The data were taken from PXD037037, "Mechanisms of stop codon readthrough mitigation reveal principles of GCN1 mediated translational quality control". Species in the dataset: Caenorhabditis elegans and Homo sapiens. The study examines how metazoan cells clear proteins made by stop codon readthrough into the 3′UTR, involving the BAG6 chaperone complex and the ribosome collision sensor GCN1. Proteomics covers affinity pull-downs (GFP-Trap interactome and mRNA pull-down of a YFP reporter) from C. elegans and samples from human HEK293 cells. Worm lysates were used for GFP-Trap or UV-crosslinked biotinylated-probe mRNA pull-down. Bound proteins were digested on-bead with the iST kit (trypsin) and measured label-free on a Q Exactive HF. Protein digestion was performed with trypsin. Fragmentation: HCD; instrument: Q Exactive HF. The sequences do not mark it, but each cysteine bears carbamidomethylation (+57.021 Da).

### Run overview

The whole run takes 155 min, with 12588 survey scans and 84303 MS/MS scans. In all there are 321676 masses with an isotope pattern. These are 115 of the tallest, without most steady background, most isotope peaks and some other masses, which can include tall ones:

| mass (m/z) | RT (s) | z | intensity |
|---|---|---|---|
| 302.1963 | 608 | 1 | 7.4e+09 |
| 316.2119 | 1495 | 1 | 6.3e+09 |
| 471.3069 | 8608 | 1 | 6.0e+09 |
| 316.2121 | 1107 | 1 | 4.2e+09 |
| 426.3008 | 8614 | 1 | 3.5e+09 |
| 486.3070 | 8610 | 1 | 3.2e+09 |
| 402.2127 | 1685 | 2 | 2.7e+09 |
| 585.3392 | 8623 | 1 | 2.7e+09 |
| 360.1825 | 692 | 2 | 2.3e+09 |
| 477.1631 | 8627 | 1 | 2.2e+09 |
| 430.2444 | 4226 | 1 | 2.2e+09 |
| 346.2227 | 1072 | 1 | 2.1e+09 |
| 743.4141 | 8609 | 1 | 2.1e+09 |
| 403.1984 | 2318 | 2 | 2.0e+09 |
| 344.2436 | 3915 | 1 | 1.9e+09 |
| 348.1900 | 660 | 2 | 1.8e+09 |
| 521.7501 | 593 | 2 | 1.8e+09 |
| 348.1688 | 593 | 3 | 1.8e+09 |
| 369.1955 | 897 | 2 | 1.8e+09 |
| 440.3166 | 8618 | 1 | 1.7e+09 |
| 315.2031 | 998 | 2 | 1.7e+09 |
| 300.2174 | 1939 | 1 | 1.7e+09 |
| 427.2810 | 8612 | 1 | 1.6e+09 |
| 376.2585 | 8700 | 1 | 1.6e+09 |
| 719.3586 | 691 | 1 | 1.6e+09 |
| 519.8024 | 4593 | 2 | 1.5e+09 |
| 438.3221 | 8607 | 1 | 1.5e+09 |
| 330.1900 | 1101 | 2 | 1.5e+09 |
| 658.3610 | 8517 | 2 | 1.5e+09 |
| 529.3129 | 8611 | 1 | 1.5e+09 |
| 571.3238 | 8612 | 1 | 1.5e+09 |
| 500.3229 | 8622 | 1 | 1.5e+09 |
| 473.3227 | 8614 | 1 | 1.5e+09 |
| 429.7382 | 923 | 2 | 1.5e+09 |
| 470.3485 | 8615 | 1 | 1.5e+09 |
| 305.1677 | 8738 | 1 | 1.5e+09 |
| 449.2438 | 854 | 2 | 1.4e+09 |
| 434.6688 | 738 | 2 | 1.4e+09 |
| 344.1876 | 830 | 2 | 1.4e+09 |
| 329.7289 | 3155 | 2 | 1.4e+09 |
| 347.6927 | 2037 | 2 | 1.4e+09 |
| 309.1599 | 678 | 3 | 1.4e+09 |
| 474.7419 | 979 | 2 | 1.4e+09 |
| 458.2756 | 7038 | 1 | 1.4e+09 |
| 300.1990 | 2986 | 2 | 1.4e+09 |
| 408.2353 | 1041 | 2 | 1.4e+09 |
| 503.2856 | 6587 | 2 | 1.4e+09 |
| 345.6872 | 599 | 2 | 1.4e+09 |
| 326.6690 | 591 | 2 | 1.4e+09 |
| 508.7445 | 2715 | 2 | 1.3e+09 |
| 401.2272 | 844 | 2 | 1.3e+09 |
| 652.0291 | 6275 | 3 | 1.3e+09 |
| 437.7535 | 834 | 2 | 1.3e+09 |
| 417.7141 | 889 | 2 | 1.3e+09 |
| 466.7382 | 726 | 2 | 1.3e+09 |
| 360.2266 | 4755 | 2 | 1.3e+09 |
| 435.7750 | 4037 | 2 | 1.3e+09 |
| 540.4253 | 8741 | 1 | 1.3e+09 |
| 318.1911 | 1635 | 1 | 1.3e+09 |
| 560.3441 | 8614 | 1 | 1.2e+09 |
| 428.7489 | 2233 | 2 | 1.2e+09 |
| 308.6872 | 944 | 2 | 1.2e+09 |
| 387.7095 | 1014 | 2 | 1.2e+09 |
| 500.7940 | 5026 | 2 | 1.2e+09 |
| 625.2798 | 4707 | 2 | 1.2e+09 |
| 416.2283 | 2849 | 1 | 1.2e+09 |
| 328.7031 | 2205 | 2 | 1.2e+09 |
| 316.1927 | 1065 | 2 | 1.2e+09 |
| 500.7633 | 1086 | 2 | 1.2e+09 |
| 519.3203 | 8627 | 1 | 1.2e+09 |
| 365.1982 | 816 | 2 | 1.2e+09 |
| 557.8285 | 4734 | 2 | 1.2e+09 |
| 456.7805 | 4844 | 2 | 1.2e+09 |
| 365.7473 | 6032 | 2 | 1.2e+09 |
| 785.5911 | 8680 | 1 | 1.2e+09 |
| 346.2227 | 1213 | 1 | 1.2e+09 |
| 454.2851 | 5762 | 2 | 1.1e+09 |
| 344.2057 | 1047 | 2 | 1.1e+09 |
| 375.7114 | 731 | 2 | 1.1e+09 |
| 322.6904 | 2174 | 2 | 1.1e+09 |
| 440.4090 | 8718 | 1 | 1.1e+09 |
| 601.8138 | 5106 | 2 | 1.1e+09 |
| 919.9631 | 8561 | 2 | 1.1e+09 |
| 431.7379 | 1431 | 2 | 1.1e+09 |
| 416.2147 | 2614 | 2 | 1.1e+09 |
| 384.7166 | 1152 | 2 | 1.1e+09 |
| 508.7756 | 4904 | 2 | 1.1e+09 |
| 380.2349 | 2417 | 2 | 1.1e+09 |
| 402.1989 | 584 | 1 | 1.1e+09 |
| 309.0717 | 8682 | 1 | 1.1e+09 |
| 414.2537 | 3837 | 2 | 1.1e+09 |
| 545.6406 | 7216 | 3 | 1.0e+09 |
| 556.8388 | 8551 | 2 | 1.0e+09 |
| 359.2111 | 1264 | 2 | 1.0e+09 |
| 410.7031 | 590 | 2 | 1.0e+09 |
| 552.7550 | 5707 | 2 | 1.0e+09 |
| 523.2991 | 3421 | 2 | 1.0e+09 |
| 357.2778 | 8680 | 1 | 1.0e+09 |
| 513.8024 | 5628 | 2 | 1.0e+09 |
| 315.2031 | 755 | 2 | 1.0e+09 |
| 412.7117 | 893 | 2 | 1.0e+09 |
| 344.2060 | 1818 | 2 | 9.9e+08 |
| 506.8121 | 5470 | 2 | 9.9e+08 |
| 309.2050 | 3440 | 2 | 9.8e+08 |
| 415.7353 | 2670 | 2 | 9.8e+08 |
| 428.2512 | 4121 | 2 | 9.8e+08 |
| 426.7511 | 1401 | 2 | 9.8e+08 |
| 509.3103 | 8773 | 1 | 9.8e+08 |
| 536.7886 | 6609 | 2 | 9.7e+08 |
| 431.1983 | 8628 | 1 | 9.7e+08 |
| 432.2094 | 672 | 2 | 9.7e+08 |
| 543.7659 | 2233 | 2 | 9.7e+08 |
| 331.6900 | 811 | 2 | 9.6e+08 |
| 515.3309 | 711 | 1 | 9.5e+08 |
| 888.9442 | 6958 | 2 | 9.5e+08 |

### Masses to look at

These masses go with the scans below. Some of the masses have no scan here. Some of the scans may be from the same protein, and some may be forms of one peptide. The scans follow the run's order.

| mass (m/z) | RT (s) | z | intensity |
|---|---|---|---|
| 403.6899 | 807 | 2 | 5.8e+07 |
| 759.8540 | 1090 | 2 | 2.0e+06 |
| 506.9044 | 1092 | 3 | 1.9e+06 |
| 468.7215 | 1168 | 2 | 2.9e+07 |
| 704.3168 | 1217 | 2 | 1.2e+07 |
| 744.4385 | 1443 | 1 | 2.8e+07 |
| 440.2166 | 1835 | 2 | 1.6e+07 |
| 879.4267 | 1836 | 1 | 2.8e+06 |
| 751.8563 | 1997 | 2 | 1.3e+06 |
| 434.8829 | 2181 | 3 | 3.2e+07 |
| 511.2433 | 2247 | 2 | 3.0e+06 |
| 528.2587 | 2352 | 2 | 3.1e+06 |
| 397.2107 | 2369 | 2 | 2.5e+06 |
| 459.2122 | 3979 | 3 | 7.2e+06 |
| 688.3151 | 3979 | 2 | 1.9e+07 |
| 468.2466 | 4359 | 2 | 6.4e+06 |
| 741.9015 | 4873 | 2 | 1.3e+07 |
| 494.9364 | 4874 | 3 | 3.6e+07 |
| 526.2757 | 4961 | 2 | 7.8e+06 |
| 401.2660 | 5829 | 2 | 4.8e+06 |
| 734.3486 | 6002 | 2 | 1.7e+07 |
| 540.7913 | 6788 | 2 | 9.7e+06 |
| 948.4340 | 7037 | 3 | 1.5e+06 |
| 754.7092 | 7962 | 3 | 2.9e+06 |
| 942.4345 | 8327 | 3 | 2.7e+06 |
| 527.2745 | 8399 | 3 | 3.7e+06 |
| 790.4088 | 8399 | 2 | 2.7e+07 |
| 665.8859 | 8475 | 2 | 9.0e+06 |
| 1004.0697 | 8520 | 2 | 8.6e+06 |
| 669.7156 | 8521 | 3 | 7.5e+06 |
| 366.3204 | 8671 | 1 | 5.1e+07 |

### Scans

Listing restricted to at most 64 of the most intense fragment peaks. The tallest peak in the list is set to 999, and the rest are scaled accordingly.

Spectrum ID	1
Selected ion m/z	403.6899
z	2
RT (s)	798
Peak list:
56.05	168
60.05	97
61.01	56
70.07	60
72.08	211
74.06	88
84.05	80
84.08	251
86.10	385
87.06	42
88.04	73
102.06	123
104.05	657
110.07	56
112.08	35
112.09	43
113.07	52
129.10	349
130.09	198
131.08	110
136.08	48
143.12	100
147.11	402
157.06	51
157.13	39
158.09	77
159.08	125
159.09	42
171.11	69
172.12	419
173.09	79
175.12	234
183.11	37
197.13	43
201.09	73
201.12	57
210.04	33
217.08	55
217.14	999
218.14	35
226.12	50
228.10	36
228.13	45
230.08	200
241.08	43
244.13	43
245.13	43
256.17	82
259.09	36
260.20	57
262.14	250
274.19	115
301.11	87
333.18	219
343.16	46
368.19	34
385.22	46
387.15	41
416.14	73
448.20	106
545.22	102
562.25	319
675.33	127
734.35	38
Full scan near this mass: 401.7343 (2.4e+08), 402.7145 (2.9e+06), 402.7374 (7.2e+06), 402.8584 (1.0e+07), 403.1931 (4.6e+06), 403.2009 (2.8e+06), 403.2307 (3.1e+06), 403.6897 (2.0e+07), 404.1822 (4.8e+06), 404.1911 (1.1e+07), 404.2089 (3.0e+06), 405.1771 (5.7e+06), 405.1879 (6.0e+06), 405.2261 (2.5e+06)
Top hit: MINDADK (prob. 99%)
From: Endoplasmic reticulum chaperone BiP homolog (hsp-4, P20163)
Ions assigned: 84.08 imm(K-NH3), 86.10 imm(L/I), 87.06 imm(N), 88.04 imm(D), 104.05 imm(M), 129.10 y1-H2O, 130.09 y1-NH3, 147.11 y1, 217.14 a2, 228.13 internal IN, 230.08 internal ND, 244.13 y2-H2O, 245.13 b2, 262.14 y2, 301.11 internal NDA, 333.18 y3, 343.16 internal IND, 416.14 internal NDAD, 448.20 y4, 545.22 y5-NH3, 562.25 y5, 675.33 y6

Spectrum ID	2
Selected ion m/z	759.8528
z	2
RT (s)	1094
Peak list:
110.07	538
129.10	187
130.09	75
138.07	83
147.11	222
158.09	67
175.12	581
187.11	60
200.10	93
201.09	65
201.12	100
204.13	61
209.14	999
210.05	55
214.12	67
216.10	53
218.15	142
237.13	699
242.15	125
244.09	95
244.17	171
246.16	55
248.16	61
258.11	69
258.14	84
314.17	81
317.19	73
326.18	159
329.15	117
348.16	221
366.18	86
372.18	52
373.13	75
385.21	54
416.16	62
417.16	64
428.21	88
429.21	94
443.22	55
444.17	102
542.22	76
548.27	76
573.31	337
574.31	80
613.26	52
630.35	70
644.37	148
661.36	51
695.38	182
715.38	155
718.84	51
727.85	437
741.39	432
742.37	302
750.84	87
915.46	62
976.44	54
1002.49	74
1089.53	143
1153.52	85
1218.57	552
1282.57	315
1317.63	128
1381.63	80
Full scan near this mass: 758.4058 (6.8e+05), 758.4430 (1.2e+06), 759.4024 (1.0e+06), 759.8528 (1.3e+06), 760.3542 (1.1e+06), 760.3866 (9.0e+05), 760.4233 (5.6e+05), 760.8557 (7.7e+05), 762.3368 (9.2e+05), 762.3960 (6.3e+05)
Top hit: HVESSGNM(ox)LSNTAR (prob. 99%)
From: Vacuolar protein sorting-associated protein 13 (vps-13a, Q94010)
Ions assigned: 110.07 imm(H), 158.09 y1-NH3, 175.12 y1, 209.14 a2, 237.13 b2, 246.16 y2, 348.16 b3-H2O, 366.18 b3, 548.27 y5, 661.36 y6, 727.85 parent-CH4SO++, 750.84 parent-H2O++, 915.46 y9-CH4SO, 1089.53 y11-CH4SO, 1153.52 y11, 1218.57 y12-CH4SO, 1282.57 y12, 1381.63 y13

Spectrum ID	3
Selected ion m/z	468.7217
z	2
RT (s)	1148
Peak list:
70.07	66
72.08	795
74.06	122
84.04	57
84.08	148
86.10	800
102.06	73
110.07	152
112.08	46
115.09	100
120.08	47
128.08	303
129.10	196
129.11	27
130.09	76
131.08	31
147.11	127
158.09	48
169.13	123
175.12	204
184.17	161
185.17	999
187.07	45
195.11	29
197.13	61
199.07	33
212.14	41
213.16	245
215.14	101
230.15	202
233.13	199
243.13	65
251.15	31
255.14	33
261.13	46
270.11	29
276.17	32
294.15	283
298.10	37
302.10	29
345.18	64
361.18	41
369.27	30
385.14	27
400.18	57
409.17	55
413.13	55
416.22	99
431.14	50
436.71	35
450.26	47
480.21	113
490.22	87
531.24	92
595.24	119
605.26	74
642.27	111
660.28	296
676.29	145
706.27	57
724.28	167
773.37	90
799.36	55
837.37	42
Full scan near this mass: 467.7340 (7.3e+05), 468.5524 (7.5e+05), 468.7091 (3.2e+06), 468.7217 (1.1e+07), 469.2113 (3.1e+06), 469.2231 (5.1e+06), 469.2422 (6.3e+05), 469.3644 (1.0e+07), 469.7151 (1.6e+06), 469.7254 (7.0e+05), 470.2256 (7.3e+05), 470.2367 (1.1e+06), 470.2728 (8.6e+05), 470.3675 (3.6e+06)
Top hit: VLEDADM(ox)K (prob. 99%)
From: Endoplasmic reticulum chaperone BiP homolog (hsp-4, P20163)
Ions assigned: 72.08 imm(V), 84.04 imm(E-H2O), 84.08 imm(K-NH3), 86.10 imm(L/I), 102.06 imm(E), 129.10 y1-H2O, 130.09 y1-NH3, 147.11 y1, 185.17 a2, 187.07 internal DA, 213.16 b2, 215.14 internal LE-CO, 230.15 y2-CH4SO, 243.13 internal LE, 294.15 y2, 302.10 internal DAD, 345.18 y3-CH4SO, 409.17 y3, 416.22 y4-CH4SO, 431.14 internal EDAD, 480.21 y4, 531.24 y5-CH4SO, 595.24 y5, 660.28 y6-CH4SO, 706.27 y6-H2O, 724.28 y6, 773.37 y7-CH4SO, 837.37 y7

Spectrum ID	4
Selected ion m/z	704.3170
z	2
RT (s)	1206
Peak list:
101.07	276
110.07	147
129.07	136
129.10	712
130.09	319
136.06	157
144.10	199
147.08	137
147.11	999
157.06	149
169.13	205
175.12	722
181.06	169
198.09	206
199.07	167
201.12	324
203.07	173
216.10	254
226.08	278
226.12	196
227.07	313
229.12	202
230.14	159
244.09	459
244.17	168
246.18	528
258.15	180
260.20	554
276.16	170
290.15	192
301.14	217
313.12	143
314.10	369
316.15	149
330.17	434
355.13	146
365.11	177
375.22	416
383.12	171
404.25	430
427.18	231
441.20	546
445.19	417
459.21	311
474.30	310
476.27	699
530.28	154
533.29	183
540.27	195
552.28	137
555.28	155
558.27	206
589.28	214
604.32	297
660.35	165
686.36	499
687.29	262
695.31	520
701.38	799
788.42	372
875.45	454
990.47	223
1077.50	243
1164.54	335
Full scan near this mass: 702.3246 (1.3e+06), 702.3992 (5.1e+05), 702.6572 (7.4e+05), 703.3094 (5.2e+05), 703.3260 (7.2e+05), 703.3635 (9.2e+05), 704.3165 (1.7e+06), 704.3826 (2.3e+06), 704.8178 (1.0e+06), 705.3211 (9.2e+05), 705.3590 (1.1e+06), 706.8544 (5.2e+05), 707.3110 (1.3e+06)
Top hit: QDSSDSSPQTEVK (prob. 99%)
From: Vacuolar protein sorting-associated protein 13 (vps-13a, Q94010)
Ions assigned: 101.07 a1, 129.10 y1-H2O, 130.09 y1-NH3, 147.11 y1, 201.12 internal EV-CO, 203.07 internal DS, 216.10 a2, 226.08 b2-H2O, 226.12 internal PQ, 227.07 b2-NH3, 229.12 internal EV, 244.09 b2, 246.18 y2, 313.12 b3-H2O, 314.10 b3-NH3, 330.17 internal TEV, 375.22 y3, 476.27 y4, 555.28 internal PQTEV, 695.31 parent-H2O++, 701.38 y6, 788.42 y7, 875.45 y8, 990.47 y9, 1077.50 y10, 1164.54 y11

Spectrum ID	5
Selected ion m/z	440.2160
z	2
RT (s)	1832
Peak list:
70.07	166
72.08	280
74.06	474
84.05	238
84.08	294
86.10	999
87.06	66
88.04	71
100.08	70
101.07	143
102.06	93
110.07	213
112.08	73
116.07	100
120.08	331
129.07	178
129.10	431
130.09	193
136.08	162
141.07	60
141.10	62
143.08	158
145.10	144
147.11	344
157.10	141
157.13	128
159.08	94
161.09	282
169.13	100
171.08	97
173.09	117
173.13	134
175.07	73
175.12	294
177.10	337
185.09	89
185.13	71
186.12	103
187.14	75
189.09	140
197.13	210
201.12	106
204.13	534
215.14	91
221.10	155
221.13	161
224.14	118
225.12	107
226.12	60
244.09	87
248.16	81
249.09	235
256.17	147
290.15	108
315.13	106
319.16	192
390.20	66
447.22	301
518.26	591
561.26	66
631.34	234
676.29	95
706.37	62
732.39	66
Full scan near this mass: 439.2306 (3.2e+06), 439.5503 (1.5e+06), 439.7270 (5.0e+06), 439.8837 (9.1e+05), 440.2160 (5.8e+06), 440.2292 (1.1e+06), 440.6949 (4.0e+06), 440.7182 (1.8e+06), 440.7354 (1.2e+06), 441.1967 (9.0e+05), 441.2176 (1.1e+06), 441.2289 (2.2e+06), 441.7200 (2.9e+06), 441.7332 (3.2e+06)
Top hit: M(ox)TIAGADGK (prob. 99%)
From: Non-specific lipid-transfer protein-like 1 (nlt-1, Q23655)
Ions assigned: 74.06 imm(T), 84.08 imm(K-NH3), 86.10 imm(L/I), 88.04 imm(D), 129.10 y1-H2O, 130.09 y1-NH3, 147.11 y1, 185.09 b2-CH4SO, 186.12 y2-H2O, 204.13 y2, 221.10 a2, 244.09 internal GAD, 249.09 b2, 315.13 internal AGAD, 319.16 y3, 390.20 y4, 447.22 y5, 518.26 y6, 561.26 b6, 631.34 y7, 676.29 b7, 732.39 y8

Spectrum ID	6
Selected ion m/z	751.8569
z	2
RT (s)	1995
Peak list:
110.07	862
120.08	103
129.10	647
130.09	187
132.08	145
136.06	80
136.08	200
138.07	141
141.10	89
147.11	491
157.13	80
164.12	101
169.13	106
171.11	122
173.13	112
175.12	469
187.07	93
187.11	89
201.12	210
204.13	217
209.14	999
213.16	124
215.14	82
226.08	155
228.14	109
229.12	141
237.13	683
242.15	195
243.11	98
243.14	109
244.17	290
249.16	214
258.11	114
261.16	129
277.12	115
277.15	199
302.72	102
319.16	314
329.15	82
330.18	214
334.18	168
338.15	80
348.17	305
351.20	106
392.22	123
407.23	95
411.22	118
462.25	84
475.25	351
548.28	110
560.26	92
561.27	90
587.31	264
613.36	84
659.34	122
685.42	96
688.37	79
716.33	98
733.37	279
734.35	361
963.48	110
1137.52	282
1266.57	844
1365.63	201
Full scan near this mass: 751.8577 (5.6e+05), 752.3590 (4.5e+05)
Relative to scan 2, the neutral mass is about 15.99 Da lighter. The peaks in common include scan 2's b2, y1 and y5. Shifted by that mass: scan 2's y11 to 1137.52, y12 to 1266.57, y13 to 1365.63.
Top hit: HVESSGNMLSNTAR (prob. 90%)
From: Vacuolar protein sorting-associated protein 13 (vps-13a, Q94010)
Ions assigned: 110.07 imm(H), 175.12 y1, 209.14 a2, 237.13 b2, 330.18 y3-NH3, 348.17 b3-H2O, 548.28 y5, 560.26 y11-H2O++, 963.48 y9, 1137.52 y11, 1266.57 y12, 1365.63 y13

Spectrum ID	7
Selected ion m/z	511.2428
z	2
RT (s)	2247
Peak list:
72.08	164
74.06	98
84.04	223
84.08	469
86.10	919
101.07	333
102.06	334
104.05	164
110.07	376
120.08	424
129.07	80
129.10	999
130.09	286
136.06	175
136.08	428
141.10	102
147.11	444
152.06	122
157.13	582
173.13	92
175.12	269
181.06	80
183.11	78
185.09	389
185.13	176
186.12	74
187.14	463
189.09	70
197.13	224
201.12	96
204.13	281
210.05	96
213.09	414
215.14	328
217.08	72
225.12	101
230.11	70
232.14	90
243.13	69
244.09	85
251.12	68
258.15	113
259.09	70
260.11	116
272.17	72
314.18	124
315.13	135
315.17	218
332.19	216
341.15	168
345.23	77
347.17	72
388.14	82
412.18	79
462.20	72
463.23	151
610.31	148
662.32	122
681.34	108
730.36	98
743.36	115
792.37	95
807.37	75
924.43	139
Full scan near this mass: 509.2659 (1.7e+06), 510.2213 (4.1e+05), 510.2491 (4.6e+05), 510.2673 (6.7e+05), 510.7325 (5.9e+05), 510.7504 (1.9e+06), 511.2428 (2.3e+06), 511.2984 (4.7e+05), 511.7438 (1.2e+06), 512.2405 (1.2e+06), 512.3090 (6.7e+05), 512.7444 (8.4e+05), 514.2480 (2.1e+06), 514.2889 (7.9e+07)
Top hit: PDQAFMQGK (prob. 99%)
From: Non-specific lipid-transfer protein-like 1 (nlt-1, Q23655)
Ions assigned: 84.04 imm(Q-NH3), 84.08 imm(K-NH3), 101.07 imm(Q), 104.05 imm(M), 120.08 imm(F), 129.10 y1-H2O, 130.09 y1-NH3, 147.11 y1, 185.09 a2, 186.12 y2-H2O, 204.13 y2, 213.09 b2, 314.18 y3-H2O, 315.13 internal DQA, 315.17 y3-NH3, 332.19 y3, 341.15 b3, 347.17 internal QAF, 412.18 b4, 462.20 internal DQAF, 463.23 y4, 610.31 y5, 681.34 y6, 792.37 y7-NH3, 924.43 y8

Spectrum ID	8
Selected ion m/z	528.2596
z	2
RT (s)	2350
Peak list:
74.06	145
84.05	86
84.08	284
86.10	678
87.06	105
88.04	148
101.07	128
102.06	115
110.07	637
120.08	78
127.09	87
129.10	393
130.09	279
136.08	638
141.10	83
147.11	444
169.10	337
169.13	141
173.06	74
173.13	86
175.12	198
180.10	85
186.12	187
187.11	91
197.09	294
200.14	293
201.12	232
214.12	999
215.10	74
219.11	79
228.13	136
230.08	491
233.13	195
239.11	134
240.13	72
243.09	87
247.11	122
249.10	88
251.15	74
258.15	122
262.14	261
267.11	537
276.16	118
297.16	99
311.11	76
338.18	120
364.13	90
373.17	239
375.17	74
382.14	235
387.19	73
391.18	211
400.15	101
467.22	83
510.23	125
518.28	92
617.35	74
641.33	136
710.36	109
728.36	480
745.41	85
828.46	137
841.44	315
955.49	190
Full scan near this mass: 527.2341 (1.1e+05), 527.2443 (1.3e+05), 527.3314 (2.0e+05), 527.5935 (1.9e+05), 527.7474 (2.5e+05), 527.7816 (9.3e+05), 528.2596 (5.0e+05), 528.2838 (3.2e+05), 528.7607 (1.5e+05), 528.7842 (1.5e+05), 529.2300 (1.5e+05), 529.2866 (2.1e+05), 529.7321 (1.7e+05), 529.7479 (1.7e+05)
Top hit: YM(ox)QVLEEK (prob. 99%)
From: Vacuolar protein sorting-associated protein 13 (vps-13a, Q94010)
Ions assigned: 84.05 imm(E-H2O), 84.08 imm(K-NH3), 86.10 imm(L/I), 101.07 imm(Q), 102.06 imm(E), 129.10 y1-H2O, 130.09 y1-NH3, 136.08 imm(Y), 147.11 y1, 247.11 b2-CH4SO, 258.15 y2-H2O, 276.16 y2, 311.11 b2, 375.17 b3-CH4SO, 387.19 y3-H2O, 518.28 y4, 617.35 y5, 745.41 y6
Looks chimeric with: VNLSIHEDK (2+), giving 214.12 b2, 262.14 y2, 391.18 y3, 641.33 y5, 841.44 y7, 955.49 y8

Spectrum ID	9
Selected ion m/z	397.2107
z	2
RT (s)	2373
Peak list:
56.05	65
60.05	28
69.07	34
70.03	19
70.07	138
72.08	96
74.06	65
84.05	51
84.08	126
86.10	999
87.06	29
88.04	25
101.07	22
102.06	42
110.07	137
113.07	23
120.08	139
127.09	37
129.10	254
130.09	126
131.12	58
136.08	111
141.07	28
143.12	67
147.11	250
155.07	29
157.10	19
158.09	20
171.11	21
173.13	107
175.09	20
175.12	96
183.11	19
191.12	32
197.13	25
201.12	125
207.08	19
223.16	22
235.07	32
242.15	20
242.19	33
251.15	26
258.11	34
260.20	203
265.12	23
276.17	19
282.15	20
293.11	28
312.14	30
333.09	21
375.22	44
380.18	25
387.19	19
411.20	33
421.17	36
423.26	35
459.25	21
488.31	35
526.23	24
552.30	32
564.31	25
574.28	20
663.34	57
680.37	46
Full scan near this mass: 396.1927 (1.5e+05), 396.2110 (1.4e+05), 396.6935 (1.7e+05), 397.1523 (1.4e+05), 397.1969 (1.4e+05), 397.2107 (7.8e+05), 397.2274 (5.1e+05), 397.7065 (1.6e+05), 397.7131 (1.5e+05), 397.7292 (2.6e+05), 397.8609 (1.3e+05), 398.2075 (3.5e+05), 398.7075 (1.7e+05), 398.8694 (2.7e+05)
Top hit: M(ox)SALDIK (prob. 99%)
From: Vacuolar protein sorting-associated protein 13 (vps-13a, Q94010)
Ions assigned: 60.05 imm(S), 84.08 imm(K-NH3), 86.10 imm(L/I), 88.04 imm(D), 129.10 y1-H2O, 130.09 y1-NH3, 147.11 y1, 207.08 a2, 235.07 b2, 242.19 y2-H2O, 260.20 y2, 375.22 y3, 387.19 internal SALD, 488.31 y4

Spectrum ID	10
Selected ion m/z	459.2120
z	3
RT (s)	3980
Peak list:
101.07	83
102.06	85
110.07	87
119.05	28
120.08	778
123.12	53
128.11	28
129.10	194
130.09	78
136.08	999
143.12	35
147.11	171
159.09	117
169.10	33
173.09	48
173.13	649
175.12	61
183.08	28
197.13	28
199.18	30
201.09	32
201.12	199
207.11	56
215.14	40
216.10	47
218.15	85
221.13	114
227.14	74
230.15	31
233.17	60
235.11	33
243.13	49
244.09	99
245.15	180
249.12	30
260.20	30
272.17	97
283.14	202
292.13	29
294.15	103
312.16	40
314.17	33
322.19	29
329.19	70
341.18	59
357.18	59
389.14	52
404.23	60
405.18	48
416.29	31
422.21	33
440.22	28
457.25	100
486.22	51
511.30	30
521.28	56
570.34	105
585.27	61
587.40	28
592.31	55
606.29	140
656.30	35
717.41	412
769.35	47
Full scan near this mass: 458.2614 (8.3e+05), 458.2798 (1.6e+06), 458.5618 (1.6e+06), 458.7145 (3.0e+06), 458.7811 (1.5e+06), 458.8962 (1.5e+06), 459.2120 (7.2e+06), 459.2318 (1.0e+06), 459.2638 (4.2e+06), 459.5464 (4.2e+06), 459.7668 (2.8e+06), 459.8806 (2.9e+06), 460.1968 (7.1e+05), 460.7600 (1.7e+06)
Top hit: NELEAYAYQM(ox)K (prob. 99%)
From: Endoplasmic reticulum chaperone BiP homolog (hsp-4, P20163)
Ions assigned: 101.07 imm(Q), 102.06 imm(E), 129.10 y1-H2O, 130.09 y1-NH3, 136.08 imm(Y), 147.11 y1, 216.10 a2, 230.15 y2-CH4SO, 244.09 b2, 294.15 y2, 314.17 internal LEA, 357.18 b3, 405.18 y3-NH3, 422.21 y3, 486.22 b4, 521.28 y4-CH4SO, 585.27 y4, 592.31 y5-CH4SO, 656.30 y5

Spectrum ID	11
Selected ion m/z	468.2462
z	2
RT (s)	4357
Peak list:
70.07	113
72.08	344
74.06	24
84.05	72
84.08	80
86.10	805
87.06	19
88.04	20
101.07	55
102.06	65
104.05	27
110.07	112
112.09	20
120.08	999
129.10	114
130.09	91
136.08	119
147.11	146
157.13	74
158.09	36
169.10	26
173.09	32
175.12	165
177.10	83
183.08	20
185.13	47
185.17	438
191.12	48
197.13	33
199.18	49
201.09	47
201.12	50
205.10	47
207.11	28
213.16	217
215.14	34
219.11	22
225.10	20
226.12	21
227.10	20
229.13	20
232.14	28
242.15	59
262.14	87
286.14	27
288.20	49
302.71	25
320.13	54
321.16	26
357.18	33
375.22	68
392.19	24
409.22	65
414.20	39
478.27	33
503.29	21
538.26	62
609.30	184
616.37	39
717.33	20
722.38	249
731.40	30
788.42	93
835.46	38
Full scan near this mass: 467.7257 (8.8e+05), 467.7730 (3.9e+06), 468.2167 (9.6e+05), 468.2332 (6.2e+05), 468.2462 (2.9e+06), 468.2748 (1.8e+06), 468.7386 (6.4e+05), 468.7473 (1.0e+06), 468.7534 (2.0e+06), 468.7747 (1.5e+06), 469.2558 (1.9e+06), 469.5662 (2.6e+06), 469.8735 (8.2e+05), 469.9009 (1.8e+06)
Top hit: FGDLQIDK (prob. 99%)
From: Vacuolar protein sorting-associated protein 13 (vps-13a, Q94010)
Ions assigned: 84.05 imm(Q-NH3), 84.08 imm(K-NH3), 86.10 imm(L/I), 88.04 imm(D), 101.07 imm(Q), 120.08 imm(F), 129.10 y1-H2O, 130.09 y1-NH3, 147.11 y1, 177.10 a2, 205.10 b2, 242.15 internal LQ, 262.14 y2, 286.14 internal GDL, 320.13 b3, 357.18 internal DLQ, 375.22 y3, 414.20 internal GDLQ, 503.29 y4, 616.37 y5, 731.40 y6, 788.42 y7

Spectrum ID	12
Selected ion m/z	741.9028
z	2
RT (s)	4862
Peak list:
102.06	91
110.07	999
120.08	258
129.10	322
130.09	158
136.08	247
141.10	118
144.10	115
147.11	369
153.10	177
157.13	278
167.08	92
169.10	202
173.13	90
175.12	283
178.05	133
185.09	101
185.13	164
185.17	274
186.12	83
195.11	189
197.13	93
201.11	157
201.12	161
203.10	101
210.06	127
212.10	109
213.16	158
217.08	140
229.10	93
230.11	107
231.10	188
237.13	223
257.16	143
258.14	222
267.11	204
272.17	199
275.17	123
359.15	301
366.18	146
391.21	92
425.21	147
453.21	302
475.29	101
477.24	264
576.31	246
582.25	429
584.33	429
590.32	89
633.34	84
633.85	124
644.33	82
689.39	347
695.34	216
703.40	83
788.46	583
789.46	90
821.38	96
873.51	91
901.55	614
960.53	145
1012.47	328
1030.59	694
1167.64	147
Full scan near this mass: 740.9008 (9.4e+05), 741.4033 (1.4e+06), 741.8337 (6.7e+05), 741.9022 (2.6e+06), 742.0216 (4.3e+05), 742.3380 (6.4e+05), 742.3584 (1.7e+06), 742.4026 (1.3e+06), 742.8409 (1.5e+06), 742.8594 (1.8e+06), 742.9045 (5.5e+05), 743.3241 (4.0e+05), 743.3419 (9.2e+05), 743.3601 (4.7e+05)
Top hit: TDVHEIVLVGGSTR (prob. 99%)
From: Endoplasmic reticulum chaperone BiP homolog (hsp-4, P20163)
Ions assigned: 102.06 imm(E), 110.07 imm(H), 175.12 y1, 185.17 internal IV-CO, 213.16 internal IV, 217.08 b2, 237.13 internal VH, 267.11 internal HE, 366.18 internal VHE, 425.21 a4, 453.21 b4, 477.24 y5, 576.31 y6, 582.25 b5, 584.33 y11++, 689.39 y7, 695.34 b6, 788.46 y8, 901.55 y9, 1030.59 y10, 1167.64 y11

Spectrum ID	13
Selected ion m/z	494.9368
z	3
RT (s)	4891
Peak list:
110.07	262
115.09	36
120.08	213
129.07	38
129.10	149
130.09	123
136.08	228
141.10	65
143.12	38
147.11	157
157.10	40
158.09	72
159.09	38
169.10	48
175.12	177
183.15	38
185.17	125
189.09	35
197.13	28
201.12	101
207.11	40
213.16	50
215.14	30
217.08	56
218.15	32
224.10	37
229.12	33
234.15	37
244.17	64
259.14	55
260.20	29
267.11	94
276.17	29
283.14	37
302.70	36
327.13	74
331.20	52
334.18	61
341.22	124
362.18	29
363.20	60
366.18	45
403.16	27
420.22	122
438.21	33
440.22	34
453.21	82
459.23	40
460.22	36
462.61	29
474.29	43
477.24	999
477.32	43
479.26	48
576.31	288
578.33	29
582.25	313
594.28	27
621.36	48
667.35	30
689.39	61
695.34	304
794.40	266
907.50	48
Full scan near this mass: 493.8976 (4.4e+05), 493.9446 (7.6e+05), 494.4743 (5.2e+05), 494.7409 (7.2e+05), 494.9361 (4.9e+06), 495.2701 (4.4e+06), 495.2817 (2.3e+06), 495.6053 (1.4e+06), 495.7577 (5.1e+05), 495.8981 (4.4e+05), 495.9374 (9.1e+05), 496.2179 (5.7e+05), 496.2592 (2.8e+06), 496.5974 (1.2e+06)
Same neutral mass as scan 12, in a different charge state and at about the same time. The peaks in common include scan 12's b2, b4, b5, b6, y1, y5, y6 and y7.
Top hit: TDVHEIVLVGGSTR (prob. 99%)
From: Endoplasmic reticulum chaperone BiP homolog (hsp-4, P20163)
Ions assigned: 110.07 imm(H), 129.10 internal VG-CO, 157.10 internal VG, 158.09 y1-NH3, 175.12 y1, 185.17 internal IV-CO, 189.09 a2, 213.16 internal IV, 217.08 b2, 259.14 y2-NH3, 267.11 internal HE, 276.17 y2, 363.20 y3, 366.18 internal VHE, 420.22 y4, 453.21 b4, 459.23 y5-H2O, 460.22 y5-NH3, 477.24 y5, 576.31 y6, 582.25 b5, 689.39 y7, 695.34 b6, 794.40 b7, 907.50 b8

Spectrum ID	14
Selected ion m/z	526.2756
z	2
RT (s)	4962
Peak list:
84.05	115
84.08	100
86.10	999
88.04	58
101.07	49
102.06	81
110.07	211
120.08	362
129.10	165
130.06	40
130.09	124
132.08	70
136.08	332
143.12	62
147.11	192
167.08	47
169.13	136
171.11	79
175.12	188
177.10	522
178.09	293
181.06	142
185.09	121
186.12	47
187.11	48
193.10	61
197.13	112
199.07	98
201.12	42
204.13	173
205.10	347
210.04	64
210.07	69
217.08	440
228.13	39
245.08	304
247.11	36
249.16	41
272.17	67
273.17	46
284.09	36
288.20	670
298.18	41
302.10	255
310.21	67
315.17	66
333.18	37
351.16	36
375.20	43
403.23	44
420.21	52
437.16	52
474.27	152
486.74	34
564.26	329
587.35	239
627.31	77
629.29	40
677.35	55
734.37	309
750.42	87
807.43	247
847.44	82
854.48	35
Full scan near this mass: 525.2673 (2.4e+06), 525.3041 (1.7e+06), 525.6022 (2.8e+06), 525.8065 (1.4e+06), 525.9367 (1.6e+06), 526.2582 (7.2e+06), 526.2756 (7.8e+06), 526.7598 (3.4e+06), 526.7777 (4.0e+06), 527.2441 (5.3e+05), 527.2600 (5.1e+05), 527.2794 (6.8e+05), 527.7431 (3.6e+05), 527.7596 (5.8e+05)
Top hit: GFLGIGSSEGK (prob. 99%)
From: Vacuolar protein sorting-associated protein 13 (vps-13a, Q94010)
Ions assigned: 84.05 imm(E-H2O), 84.08 imm(K-NH3), 86.10 imm(L/I), 102.06 imm(E), 120.08 imm(F), 129.10 y1-H2O, 130.09 y1-NH3, 147.11 y1, 177.10 a2, 186.12 y2-H2O, 187.11 y2-NH3, 204.13 y2, 205.10 b2, 228.13 internal GIG, 315.17 y3-H2O, 333.18 y3, 375.20 b4, 420.21 y4, 564.26 y6, 677.35 y7, 734.37 y8, 847.44 y9

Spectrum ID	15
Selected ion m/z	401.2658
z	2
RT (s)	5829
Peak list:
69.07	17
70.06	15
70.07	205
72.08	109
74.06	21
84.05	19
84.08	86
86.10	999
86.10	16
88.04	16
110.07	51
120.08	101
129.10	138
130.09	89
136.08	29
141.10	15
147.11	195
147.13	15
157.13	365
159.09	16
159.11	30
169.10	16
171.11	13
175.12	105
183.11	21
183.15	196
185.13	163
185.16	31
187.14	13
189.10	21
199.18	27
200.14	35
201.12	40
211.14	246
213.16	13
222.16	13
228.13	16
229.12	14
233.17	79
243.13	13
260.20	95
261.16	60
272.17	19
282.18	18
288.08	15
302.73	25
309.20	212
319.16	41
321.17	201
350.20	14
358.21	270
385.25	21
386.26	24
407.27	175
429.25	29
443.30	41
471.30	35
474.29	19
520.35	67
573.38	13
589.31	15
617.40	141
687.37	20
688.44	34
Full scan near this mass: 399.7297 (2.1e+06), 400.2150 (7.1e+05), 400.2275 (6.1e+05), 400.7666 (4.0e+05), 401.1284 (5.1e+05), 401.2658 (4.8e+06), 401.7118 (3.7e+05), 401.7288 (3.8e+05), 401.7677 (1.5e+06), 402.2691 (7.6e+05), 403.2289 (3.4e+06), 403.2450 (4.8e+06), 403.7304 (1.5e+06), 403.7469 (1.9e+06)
Top hit: IAPIFIK (prob. 99%)
From: Anaphase-promoting complex subunit 1 (mat-2, O18191)
Ions assigned: 70.07 imm(P), 84.08 imm(K-NH3), 86.10 imm(L/I), 120.08 imm(F), 129.10 y1-H2O, 130.09 y1-NH3, 141.10 internal AP-CO, 147.11 y1, 157.13 a2, 169.10 internal AP, 183.15 internal PI-CO, 185.13 b2, 211.14 internal PI, 233.17 internal IF-CO, 260.20 y2, 261.16 internal IF, 282.18 b3, 309.20 y5++, 358.21 internal PIF, 407.27 y3, 429.25 internal APIF, 471.30 internal PIFI, 520.35 y4, 617.40 y5, 688.44 y6

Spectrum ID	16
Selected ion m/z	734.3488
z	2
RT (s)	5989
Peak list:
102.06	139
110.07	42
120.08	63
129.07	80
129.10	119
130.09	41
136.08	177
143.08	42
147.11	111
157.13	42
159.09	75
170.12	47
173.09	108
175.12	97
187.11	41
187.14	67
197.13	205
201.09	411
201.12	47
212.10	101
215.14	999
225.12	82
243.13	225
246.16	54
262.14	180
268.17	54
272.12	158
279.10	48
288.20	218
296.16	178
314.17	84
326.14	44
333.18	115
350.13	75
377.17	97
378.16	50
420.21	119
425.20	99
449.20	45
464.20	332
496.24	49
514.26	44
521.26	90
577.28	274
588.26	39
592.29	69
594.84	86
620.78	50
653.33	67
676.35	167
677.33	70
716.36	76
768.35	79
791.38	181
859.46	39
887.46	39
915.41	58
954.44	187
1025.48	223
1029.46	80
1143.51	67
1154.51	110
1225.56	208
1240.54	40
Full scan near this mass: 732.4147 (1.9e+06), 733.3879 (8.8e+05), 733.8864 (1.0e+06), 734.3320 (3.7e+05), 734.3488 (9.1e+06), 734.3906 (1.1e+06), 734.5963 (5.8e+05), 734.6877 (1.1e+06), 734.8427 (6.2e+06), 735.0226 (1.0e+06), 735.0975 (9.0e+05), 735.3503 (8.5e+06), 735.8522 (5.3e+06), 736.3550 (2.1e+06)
Top hit: EIAEAYDVLSDDK (prob. 99%)
From: DnaJ homolog subfamily B member 13 (dnj-13, Q20774)
Ions assigned: 102.06 a1, 129.10 y1-H2O, 130.09 y1-NH3, 136.08 imm(Y), 147.11 y1, 173.09 internal AE-CO, 201.09 internal AE, 201.12 internal LS, 215.14 a2, 225.12 b2-H2O, 243.13 b2, 262.14 y2, 272.12 internal AEA, 279.10 internal YD, 296.16 b3-H2O, 314.17 b3, 350.13 internal AYD, 377.17 y3, 378.16 internal YDV, 425.20 b4-H2O, 449.20 internal AYDV, 464.20 y4, 496.24 b5-H2O, 577.28 y5, 676.35 y6, 791.38 y7, 954.44 y8, 1025.48 y9, 1154.51 y10, 1225.56 y11

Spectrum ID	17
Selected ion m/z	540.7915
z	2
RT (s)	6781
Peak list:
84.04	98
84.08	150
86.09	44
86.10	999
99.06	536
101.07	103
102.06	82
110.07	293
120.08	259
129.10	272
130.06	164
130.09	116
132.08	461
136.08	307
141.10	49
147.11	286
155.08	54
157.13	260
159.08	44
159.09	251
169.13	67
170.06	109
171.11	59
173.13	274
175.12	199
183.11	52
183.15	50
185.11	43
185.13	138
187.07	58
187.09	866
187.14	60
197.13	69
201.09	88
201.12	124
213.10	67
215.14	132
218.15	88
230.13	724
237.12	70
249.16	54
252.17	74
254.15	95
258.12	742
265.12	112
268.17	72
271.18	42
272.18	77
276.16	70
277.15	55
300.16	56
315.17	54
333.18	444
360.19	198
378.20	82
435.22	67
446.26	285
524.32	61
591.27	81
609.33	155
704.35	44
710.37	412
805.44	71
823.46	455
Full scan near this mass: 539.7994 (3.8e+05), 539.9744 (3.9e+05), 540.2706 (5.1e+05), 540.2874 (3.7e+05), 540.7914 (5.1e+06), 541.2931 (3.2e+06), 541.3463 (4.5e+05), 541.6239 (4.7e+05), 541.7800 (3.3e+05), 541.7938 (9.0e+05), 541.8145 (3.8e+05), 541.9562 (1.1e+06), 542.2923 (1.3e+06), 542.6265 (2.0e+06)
Top hit: AWLTYLGEK (prob. 99%)
From: Vacuolar protein sorting-associated protein 13 (vps-13a, Q94010)
Ions assigned: 84.04 imm(E-H2O), 84.08 imm(K-NH3), 86.10 imm(L/I), 102.06 imm(E), 129.10 y1-H2O, 130.09 y1-NH3, 136.08 imm(Y), 147.11 y1, 159.09 imm(W), 171.11 internal LG, 187.14 internal LT-CO, 197.13 internal LT-H2O, 215.14 internal LT, 230.13 a2, 237.12 internal TY-CO, 249.16 internal YL-CO, 258.12 b2, 265.12 internal TY, 276.16 y2, 277.15 internal YL, 300.16 internal LGE, 315.17 y3-H2O, 333.18 y3, 360.19 internal LTY-H2O, 378.20 internal LTY, 435.22 internal TYLG, 446.26 y4, 609.33 y5, 710.37 y6, 805.44 y7-H2O, 823.46 y7

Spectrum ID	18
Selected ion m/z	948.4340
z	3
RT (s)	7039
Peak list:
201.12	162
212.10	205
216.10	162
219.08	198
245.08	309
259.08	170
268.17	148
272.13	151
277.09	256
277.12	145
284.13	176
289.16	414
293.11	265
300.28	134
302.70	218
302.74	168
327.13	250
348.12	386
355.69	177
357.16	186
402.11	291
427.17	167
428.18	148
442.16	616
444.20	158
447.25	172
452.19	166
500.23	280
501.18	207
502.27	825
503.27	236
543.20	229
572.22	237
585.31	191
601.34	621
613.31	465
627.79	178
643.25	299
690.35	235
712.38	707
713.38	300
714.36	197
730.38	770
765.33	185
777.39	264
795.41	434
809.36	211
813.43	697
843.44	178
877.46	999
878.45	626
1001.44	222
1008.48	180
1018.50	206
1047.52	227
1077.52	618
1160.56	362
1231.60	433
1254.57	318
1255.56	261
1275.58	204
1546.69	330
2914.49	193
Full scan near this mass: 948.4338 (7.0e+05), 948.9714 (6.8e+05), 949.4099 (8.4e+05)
Top hit: YQAHLVTPNDDYEAM(ox)EAFEVNVNR as its M+2 isotope (prob. 99%)
From: Vacuolar protein sorting-associated protein 13 (vps-13a, Q94010)
Ions assigned: 201.12 internal VT, 212.10 internal PN, 219.08 internal AM(ox), 259.08 internal M(ox)E-H2O, 272.13 y2-NH3, 277.09 internal M(ox)E, 277.12 internal FE, 289.16 y2, 293.11 internal YE, 327.13 internal PND, 348.12 internal EAM(ox), 442.16 internal PNDD, 500.23 b4, 502.27 y4, 585.31 a5, 601.34 y5, 613.31 b5, 627.79 b11++, 712.38 b6, 730.38 y6, 765.33 b13-NH3++, 795.41 b7-H2O, 809.36 b14++, 813.43 b7, 877.46 y7, 1077.52 y9, 1160.56 y10-CH4SO, 1231.60 y11-CH4SO, 1254.57 b11, 1275.58 y22++, 1546.69 b13

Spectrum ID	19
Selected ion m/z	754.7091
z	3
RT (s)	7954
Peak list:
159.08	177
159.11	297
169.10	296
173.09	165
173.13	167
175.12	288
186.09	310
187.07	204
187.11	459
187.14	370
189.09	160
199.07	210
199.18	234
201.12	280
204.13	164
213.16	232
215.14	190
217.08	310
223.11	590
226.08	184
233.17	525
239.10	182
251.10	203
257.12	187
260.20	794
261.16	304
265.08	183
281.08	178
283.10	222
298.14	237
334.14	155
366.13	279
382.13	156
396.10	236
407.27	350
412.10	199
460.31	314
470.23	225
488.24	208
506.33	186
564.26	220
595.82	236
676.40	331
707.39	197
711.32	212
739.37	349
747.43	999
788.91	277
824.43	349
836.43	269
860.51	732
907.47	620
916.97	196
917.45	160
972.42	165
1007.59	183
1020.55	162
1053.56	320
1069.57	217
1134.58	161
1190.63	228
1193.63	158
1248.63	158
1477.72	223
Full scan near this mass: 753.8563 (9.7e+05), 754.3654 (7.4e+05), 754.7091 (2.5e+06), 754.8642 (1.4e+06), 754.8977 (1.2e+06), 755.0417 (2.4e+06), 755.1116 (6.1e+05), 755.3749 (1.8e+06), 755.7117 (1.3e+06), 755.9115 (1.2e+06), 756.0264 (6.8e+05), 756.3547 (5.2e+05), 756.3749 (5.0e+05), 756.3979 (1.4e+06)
Top hit: VSENGQAVDATHGEFVDVFLK (prob. 99%)
From: Vacuolar protein sorting-associated protein 13 (vps-13a, Q94010)
Ions assigned: 159.11 a2, 169.10 b2-H2O, 187.11 b2, 204.13 y3++, 257.12 internal GQA, 260.20 y2, 298.14 b3-H2O, 334.14 internal GEF, 407.27 y3, 506.33 y4, 595.82 y10++, 739.37 y13++, 788.91 y14++, 824.43 y15++, 916.97 y17++, 1053.56 y9, 1190.63 y10, 1477.72 y13

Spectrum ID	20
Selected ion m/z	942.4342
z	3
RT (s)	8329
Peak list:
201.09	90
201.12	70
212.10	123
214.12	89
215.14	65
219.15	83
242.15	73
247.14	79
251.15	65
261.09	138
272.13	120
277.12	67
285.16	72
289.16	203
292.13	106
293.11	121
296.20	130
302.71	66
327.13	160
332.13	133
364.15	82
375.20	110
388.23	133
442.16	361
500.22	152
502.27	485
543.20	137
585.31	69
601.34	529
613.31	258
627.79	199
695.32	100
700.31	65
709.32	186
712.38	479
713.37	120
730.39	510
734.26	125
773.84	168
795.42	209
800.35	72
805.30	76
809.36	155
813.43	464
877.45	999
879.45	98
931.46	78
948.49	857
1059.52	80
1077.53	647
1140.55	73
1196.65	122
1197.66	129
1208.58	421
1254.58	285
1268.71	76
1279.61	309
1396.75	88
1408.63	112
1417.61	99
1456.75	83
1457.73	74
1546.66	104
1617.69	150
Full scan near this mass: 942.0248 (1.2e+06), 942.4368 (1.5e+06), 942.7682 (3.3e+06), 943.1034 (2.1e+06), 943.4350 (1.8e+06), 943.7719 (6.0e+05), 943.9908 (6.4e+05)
Top hit: YQAHLVTPNDDYEAMEAFEVNVNR (prob. 99%)
From: Vacuolar protein sorting-associated protein 13 (vps-13a, Q94010)
Ions assigned: 201.09 internal EA, 201.12 internal VT, 212.10 internal PN, 214.12 internal VN, 251.15 internal HL, 261.09 internal ME, 272.13 y2-NH3, 277.12 internal FE, 289.16 y2, 292.13 b2, 293.11 internal YE, 327.13 internal PND, 332.13 internal EAM, 364.15 internal YEA, 388.23 y3, 442.16 internal PNDD, 500.22 b4, 502.27 y4, 585.31 a5, 601.34 y5, 613.31 b5, 627.79 b11++, 700.31 b12-H2O++, 709.32 b12++, 712.38 b6, 730.39 y6, 734.26 internal PNDDYE, 773.84 b13++, 795.42 b7-H2O, 800.35 b14-H2O++, 809.36 b14++, 813.43 b7, 877.45 y7, 931.46 y8-NH3, 948.49 y8, 1059.52 y9-H2O, 1077.53 y9, 1208.58 y10, 1254.58 b11, 1279.61 y11

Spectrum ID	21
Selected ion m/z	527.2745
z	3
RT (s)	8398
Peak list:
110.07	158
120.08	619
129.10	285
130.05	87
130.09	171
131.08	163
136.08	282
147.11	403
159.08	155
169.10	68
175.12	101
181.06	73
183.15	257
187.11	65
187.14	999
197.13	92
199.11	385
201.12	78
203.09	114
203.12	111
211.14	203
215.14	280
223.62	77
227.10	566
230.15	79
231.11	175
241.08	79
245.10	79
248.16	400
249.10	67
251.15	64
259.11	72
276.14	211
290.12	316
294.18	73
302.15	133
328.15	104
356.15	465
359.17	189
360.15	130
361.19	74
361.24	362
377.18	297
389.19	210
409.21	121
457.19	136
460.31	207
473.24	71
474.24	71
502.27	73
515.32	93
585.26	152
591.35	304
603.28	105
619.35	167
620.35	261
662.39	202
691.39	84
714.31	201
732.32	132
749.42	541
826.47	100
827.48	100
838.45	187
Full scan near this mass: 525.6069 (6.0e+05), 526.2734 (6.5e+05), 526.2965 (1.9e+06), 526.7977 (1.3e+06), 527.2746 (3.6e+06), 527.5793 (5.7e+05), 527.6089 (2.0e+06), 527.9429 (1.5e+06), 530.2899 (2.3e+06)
Top hit: QFTPEEVSAMVLTK (prob. 99%)
From: Endoplasmic reticulum chaperone BiP homolog (hsp-4, P20163)
Ions assigned: 120.08 imm(F), 129.10 y1-H2O, 130.09 y1-NH3, 147.11 y1, 230.15 y2-H2O, 248.16 y2, 259.11 b2-NH3, 276.14 b2, 290.12 internal SAM, 302.15 internal AMV, 328.15 internal TPE, 356.15 internal PEE, 359.17 b3-H2O, 360.15 b3-NH3, 361.24 y3, 377.18 b3, 389.19 internal VSAM, 457.19 internal TPEE, 460.31 y4, 474.24 b4, 585.26 b5-H2O, 591.35 y5, 603.28 b5, 662.39 y6, 714.31 b6-H2O, 732.32 b6, 749.42 y7

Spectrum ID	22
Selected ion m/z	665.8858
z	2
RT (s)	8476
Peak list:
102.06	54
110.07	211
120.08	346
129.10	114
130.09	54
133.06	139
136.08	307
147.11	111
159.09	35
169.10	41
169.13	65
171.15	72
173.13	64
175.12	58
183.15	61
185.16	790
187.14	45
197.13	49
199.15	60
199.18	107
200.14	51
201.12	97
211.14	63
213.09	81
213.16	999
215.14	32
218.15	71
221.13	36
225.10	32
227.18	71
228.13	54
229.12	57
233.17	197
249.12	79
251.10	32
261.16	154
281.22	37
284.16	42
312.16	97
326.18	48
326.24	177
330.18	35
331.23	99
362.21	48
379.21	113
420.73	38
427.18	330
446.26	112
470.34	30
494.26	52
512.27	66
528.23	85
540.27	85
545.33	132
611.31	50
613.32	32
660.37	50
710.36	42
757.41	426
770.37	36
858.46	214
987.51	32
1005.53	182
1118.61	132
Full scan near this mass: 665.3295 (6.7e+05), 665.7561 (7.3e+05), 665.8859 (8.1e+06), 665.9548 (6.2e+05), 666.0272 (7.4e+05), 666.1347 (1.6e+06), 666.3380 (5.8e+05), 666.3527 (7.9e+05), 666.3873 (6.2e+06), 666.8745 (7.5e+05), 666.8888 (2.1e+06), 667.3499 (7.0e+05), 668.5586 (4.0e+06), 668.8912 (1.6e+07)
Top hit: VLLFTPDVDIAK (prob. 99%)
From: Vacuolar protein sorting-associated protein 13 (vps-13a, Q94010)
Ions assigned: 120.08 imm(F), 129.10 y1-H2O, 130.09 y1-NH3, 147.11 y1, 185.16 a2, 199.18 internal LL-CO, 200.14 y2-H2O, 201.12 y2-NH3, 213.09 internal PD, 213.16 b2, 218.15 y2, 221.13 internal FT-CO, 227.18 internal LL, 229.12 internal DI, 233.17 internal LF-CO, 249.12 internal FT, 261.16 internal LF, 312.16 internal PDV, 326.24 b3, 331.23 y3, 362.21 internal LFT, 379.21 y7++, 420.73 y8-H2O++, 427.18 internal PDVD, 446.26 y4, 494.26 y9-H2O++, 540.27 internal PDVDI, 545.33 y5, 611.31 internal PDVDIA, 757.41 y7, 858.46 y8, 987.51 y9-H2O, 1005.53 y9, 1118.61 y10

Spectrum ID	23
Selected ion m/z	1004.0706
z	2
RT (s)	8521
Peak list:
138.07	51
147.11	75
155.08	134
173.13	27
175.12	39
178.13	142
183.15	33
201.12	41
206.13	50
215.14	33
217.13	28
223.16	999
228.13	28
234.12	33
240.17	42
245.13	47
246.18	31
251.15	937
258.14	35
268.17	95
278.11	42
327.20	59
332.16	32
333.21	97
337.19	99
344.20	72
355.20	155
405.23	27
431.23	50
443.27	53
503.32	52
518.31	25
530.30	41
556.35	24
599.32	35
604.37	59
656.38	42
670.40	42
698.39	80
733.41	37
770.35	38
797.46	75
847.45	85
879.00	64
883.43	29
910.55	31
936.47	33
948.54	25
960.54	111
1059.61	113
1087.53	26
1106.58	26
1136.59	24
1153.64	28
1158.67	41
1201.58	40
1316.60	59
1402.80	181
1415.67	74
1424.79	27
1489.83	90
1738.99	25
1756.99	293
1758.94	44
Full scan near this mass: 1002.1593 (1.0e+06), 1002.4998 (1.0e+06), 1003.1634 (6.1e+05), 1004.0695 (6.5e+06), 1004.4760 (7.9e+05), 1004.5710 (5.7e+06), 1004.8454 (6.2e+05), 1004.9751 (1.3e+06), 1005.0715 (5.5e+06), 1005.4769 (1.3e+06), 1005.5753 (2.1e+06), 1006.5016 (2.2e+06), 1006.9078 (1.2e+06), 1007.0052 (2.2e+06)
Top hit: HLPGISPFVVLNETGISVK (prob. 99%)
From: Vacuolar protein sorting-associated protein 13 (vps-13a, Q94010)
Ions assigned: 147.11 y1, 155.08 internal PG, 173.13 internal IS-CO, 201.12 internal IS, 217.13 internal PF-CO, 223.16 a2, 228.13 internal LN, 245.13 internal PF, 246.18 y2, 251.15 b2, 258.14 internal GIS, 268.17 internal LPG, 327.20 internal VLN, 332.16 internal SPF, 333.21 y3, 344.20 internal PFV, 355.20 internal PGIS, 405.23 b4, 431.23 internal SPFV, 443.27 internal PFVV, 503.32 y5, 518.31 b5, 556.35 internal PFVVL, 599.32 internal PGISPF, 604.37 y6, 670.40 internal PFVVLN, 733.41 y7, 847.45 y8, 879.00 y17++, 948.54 b9, 960.54 y9, 1059.61 y10, 1158.67 y11, 1402.80 y13, 1489.83 y14, 1738.99 y17-H2O, 1756.99 y17

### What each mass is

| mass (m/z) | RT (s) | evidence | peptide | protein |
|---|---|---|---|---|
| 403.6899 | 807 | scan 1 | MINDADK | hsp-4 |
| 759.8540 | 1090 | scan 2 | HVESSGNM(ox)LSNTAR | vps-13a |
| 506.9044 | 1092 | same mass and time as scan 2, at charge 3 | HVESSGNM(ox)LSNTAR | vps-13a |
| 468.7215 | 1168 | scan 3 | VLEDADM(ox)K | hsp-4 |
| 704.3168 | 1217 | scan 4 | QDSSDSSPQTEVK | vps-13a |
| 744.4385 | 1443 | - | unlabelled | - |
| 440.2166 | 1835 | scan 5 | M(ox)TIAGADGK | nlt-1 |
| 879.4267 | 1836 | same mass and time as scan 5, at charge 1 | M(ox)TIAGADGK | nlt-1 |
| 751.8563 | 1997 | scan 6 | HVESSGNMLSNTAR | vps-13a |
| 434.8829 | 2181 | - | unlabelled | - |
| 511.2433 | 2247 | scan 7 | PDQAFMQGK | nlt-1 |
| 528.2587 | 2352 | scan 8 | YM(ox)QVLEEK | vps-13a |
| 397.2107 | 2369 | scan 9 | M(ox)SALDIK | vps-13a |
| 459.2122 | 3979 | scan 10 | NELEAYAYQM(ox)K | hsp-4 |
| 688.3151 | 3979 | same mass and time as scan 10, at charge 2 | NELEAYAYQM(ox)K | hsp-4 |
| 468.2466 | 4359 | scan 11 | FGDLQIDK | vps-13a |
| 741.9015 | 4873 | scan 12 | TDVHEIVLVGGSTR | hsp-4 |
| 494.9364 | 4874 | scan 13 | TDVHEIVLVGGSTR | hsp-4 |
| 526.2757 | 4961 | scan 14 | GFLGIGSSEGK | vps-13a |
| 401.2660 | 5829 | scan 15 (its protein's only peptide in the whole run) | IAPIFIK | mat-2 (rests on one peptide) |
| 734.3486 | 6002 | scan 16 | EIAEAYDVLSDDK | dnj-13 |
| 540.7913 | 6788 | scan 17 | AWLTYLGEK | vps-13a |
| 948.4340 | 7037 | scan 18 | YQAHLVTPNDDYEAM(ox)EAFEVNVNR as its M+2 isotope | vps-13a |
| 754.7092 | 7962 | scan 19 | VSENGQAVDATHGEFVDVFLK | vps-13a |
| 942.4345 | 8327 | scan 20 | YQAHLVTPNDDYEAMEAFEVNVNR | vps-13a |
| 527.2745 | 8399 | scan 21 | QFTPEEVSAMVLTK | hsp-4 |
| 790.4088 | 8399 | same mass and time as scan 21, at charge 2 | QFTPEEVSAMVLTK | hsp-4 |
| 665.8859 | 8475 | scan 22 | VLLFTPDVDIAK | vps-13a |
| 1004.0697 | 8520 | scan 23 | HLPGISPFVVLNETGISVK | vps-13a |
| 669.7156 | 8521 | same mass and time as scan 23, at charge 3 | HLPGISPFVVLNETGISVK | vps-13a |
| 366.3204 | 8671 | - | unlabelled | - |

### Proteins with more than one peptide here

- Scans 1, 3, 10, 12, 13 and 21: 5 peptides of Endoplasmic reticulum chaperone BiP homolog (hsp-4, P20163). These scans cover residues 141-154, 347-354, 356-369, 543-549 and 565-575 of its 657 residues.
- Scans 2, 4, 6, 8, 9, 11, 14, 17, 18, 19, 20, 22 and 23: 11 peptides of Vacuolar protein sorting-associated protein 13 (vps-13a, Q94010). These scans cover residues 1659-1665, 1841-1853, 1893-1911, 1920-1940, 2174-2182, 2243-2256, 2517-2524, 2542-2553, 2616-2647 and 3178-3188 of its 3212 residues.
- Scans 5 and 7: 2 peptides of Non-specific lipid-transfer protein-like 1 (nlt-1, Q23655). These scans cover residues 32-40 and 84-92 of its 118 residues.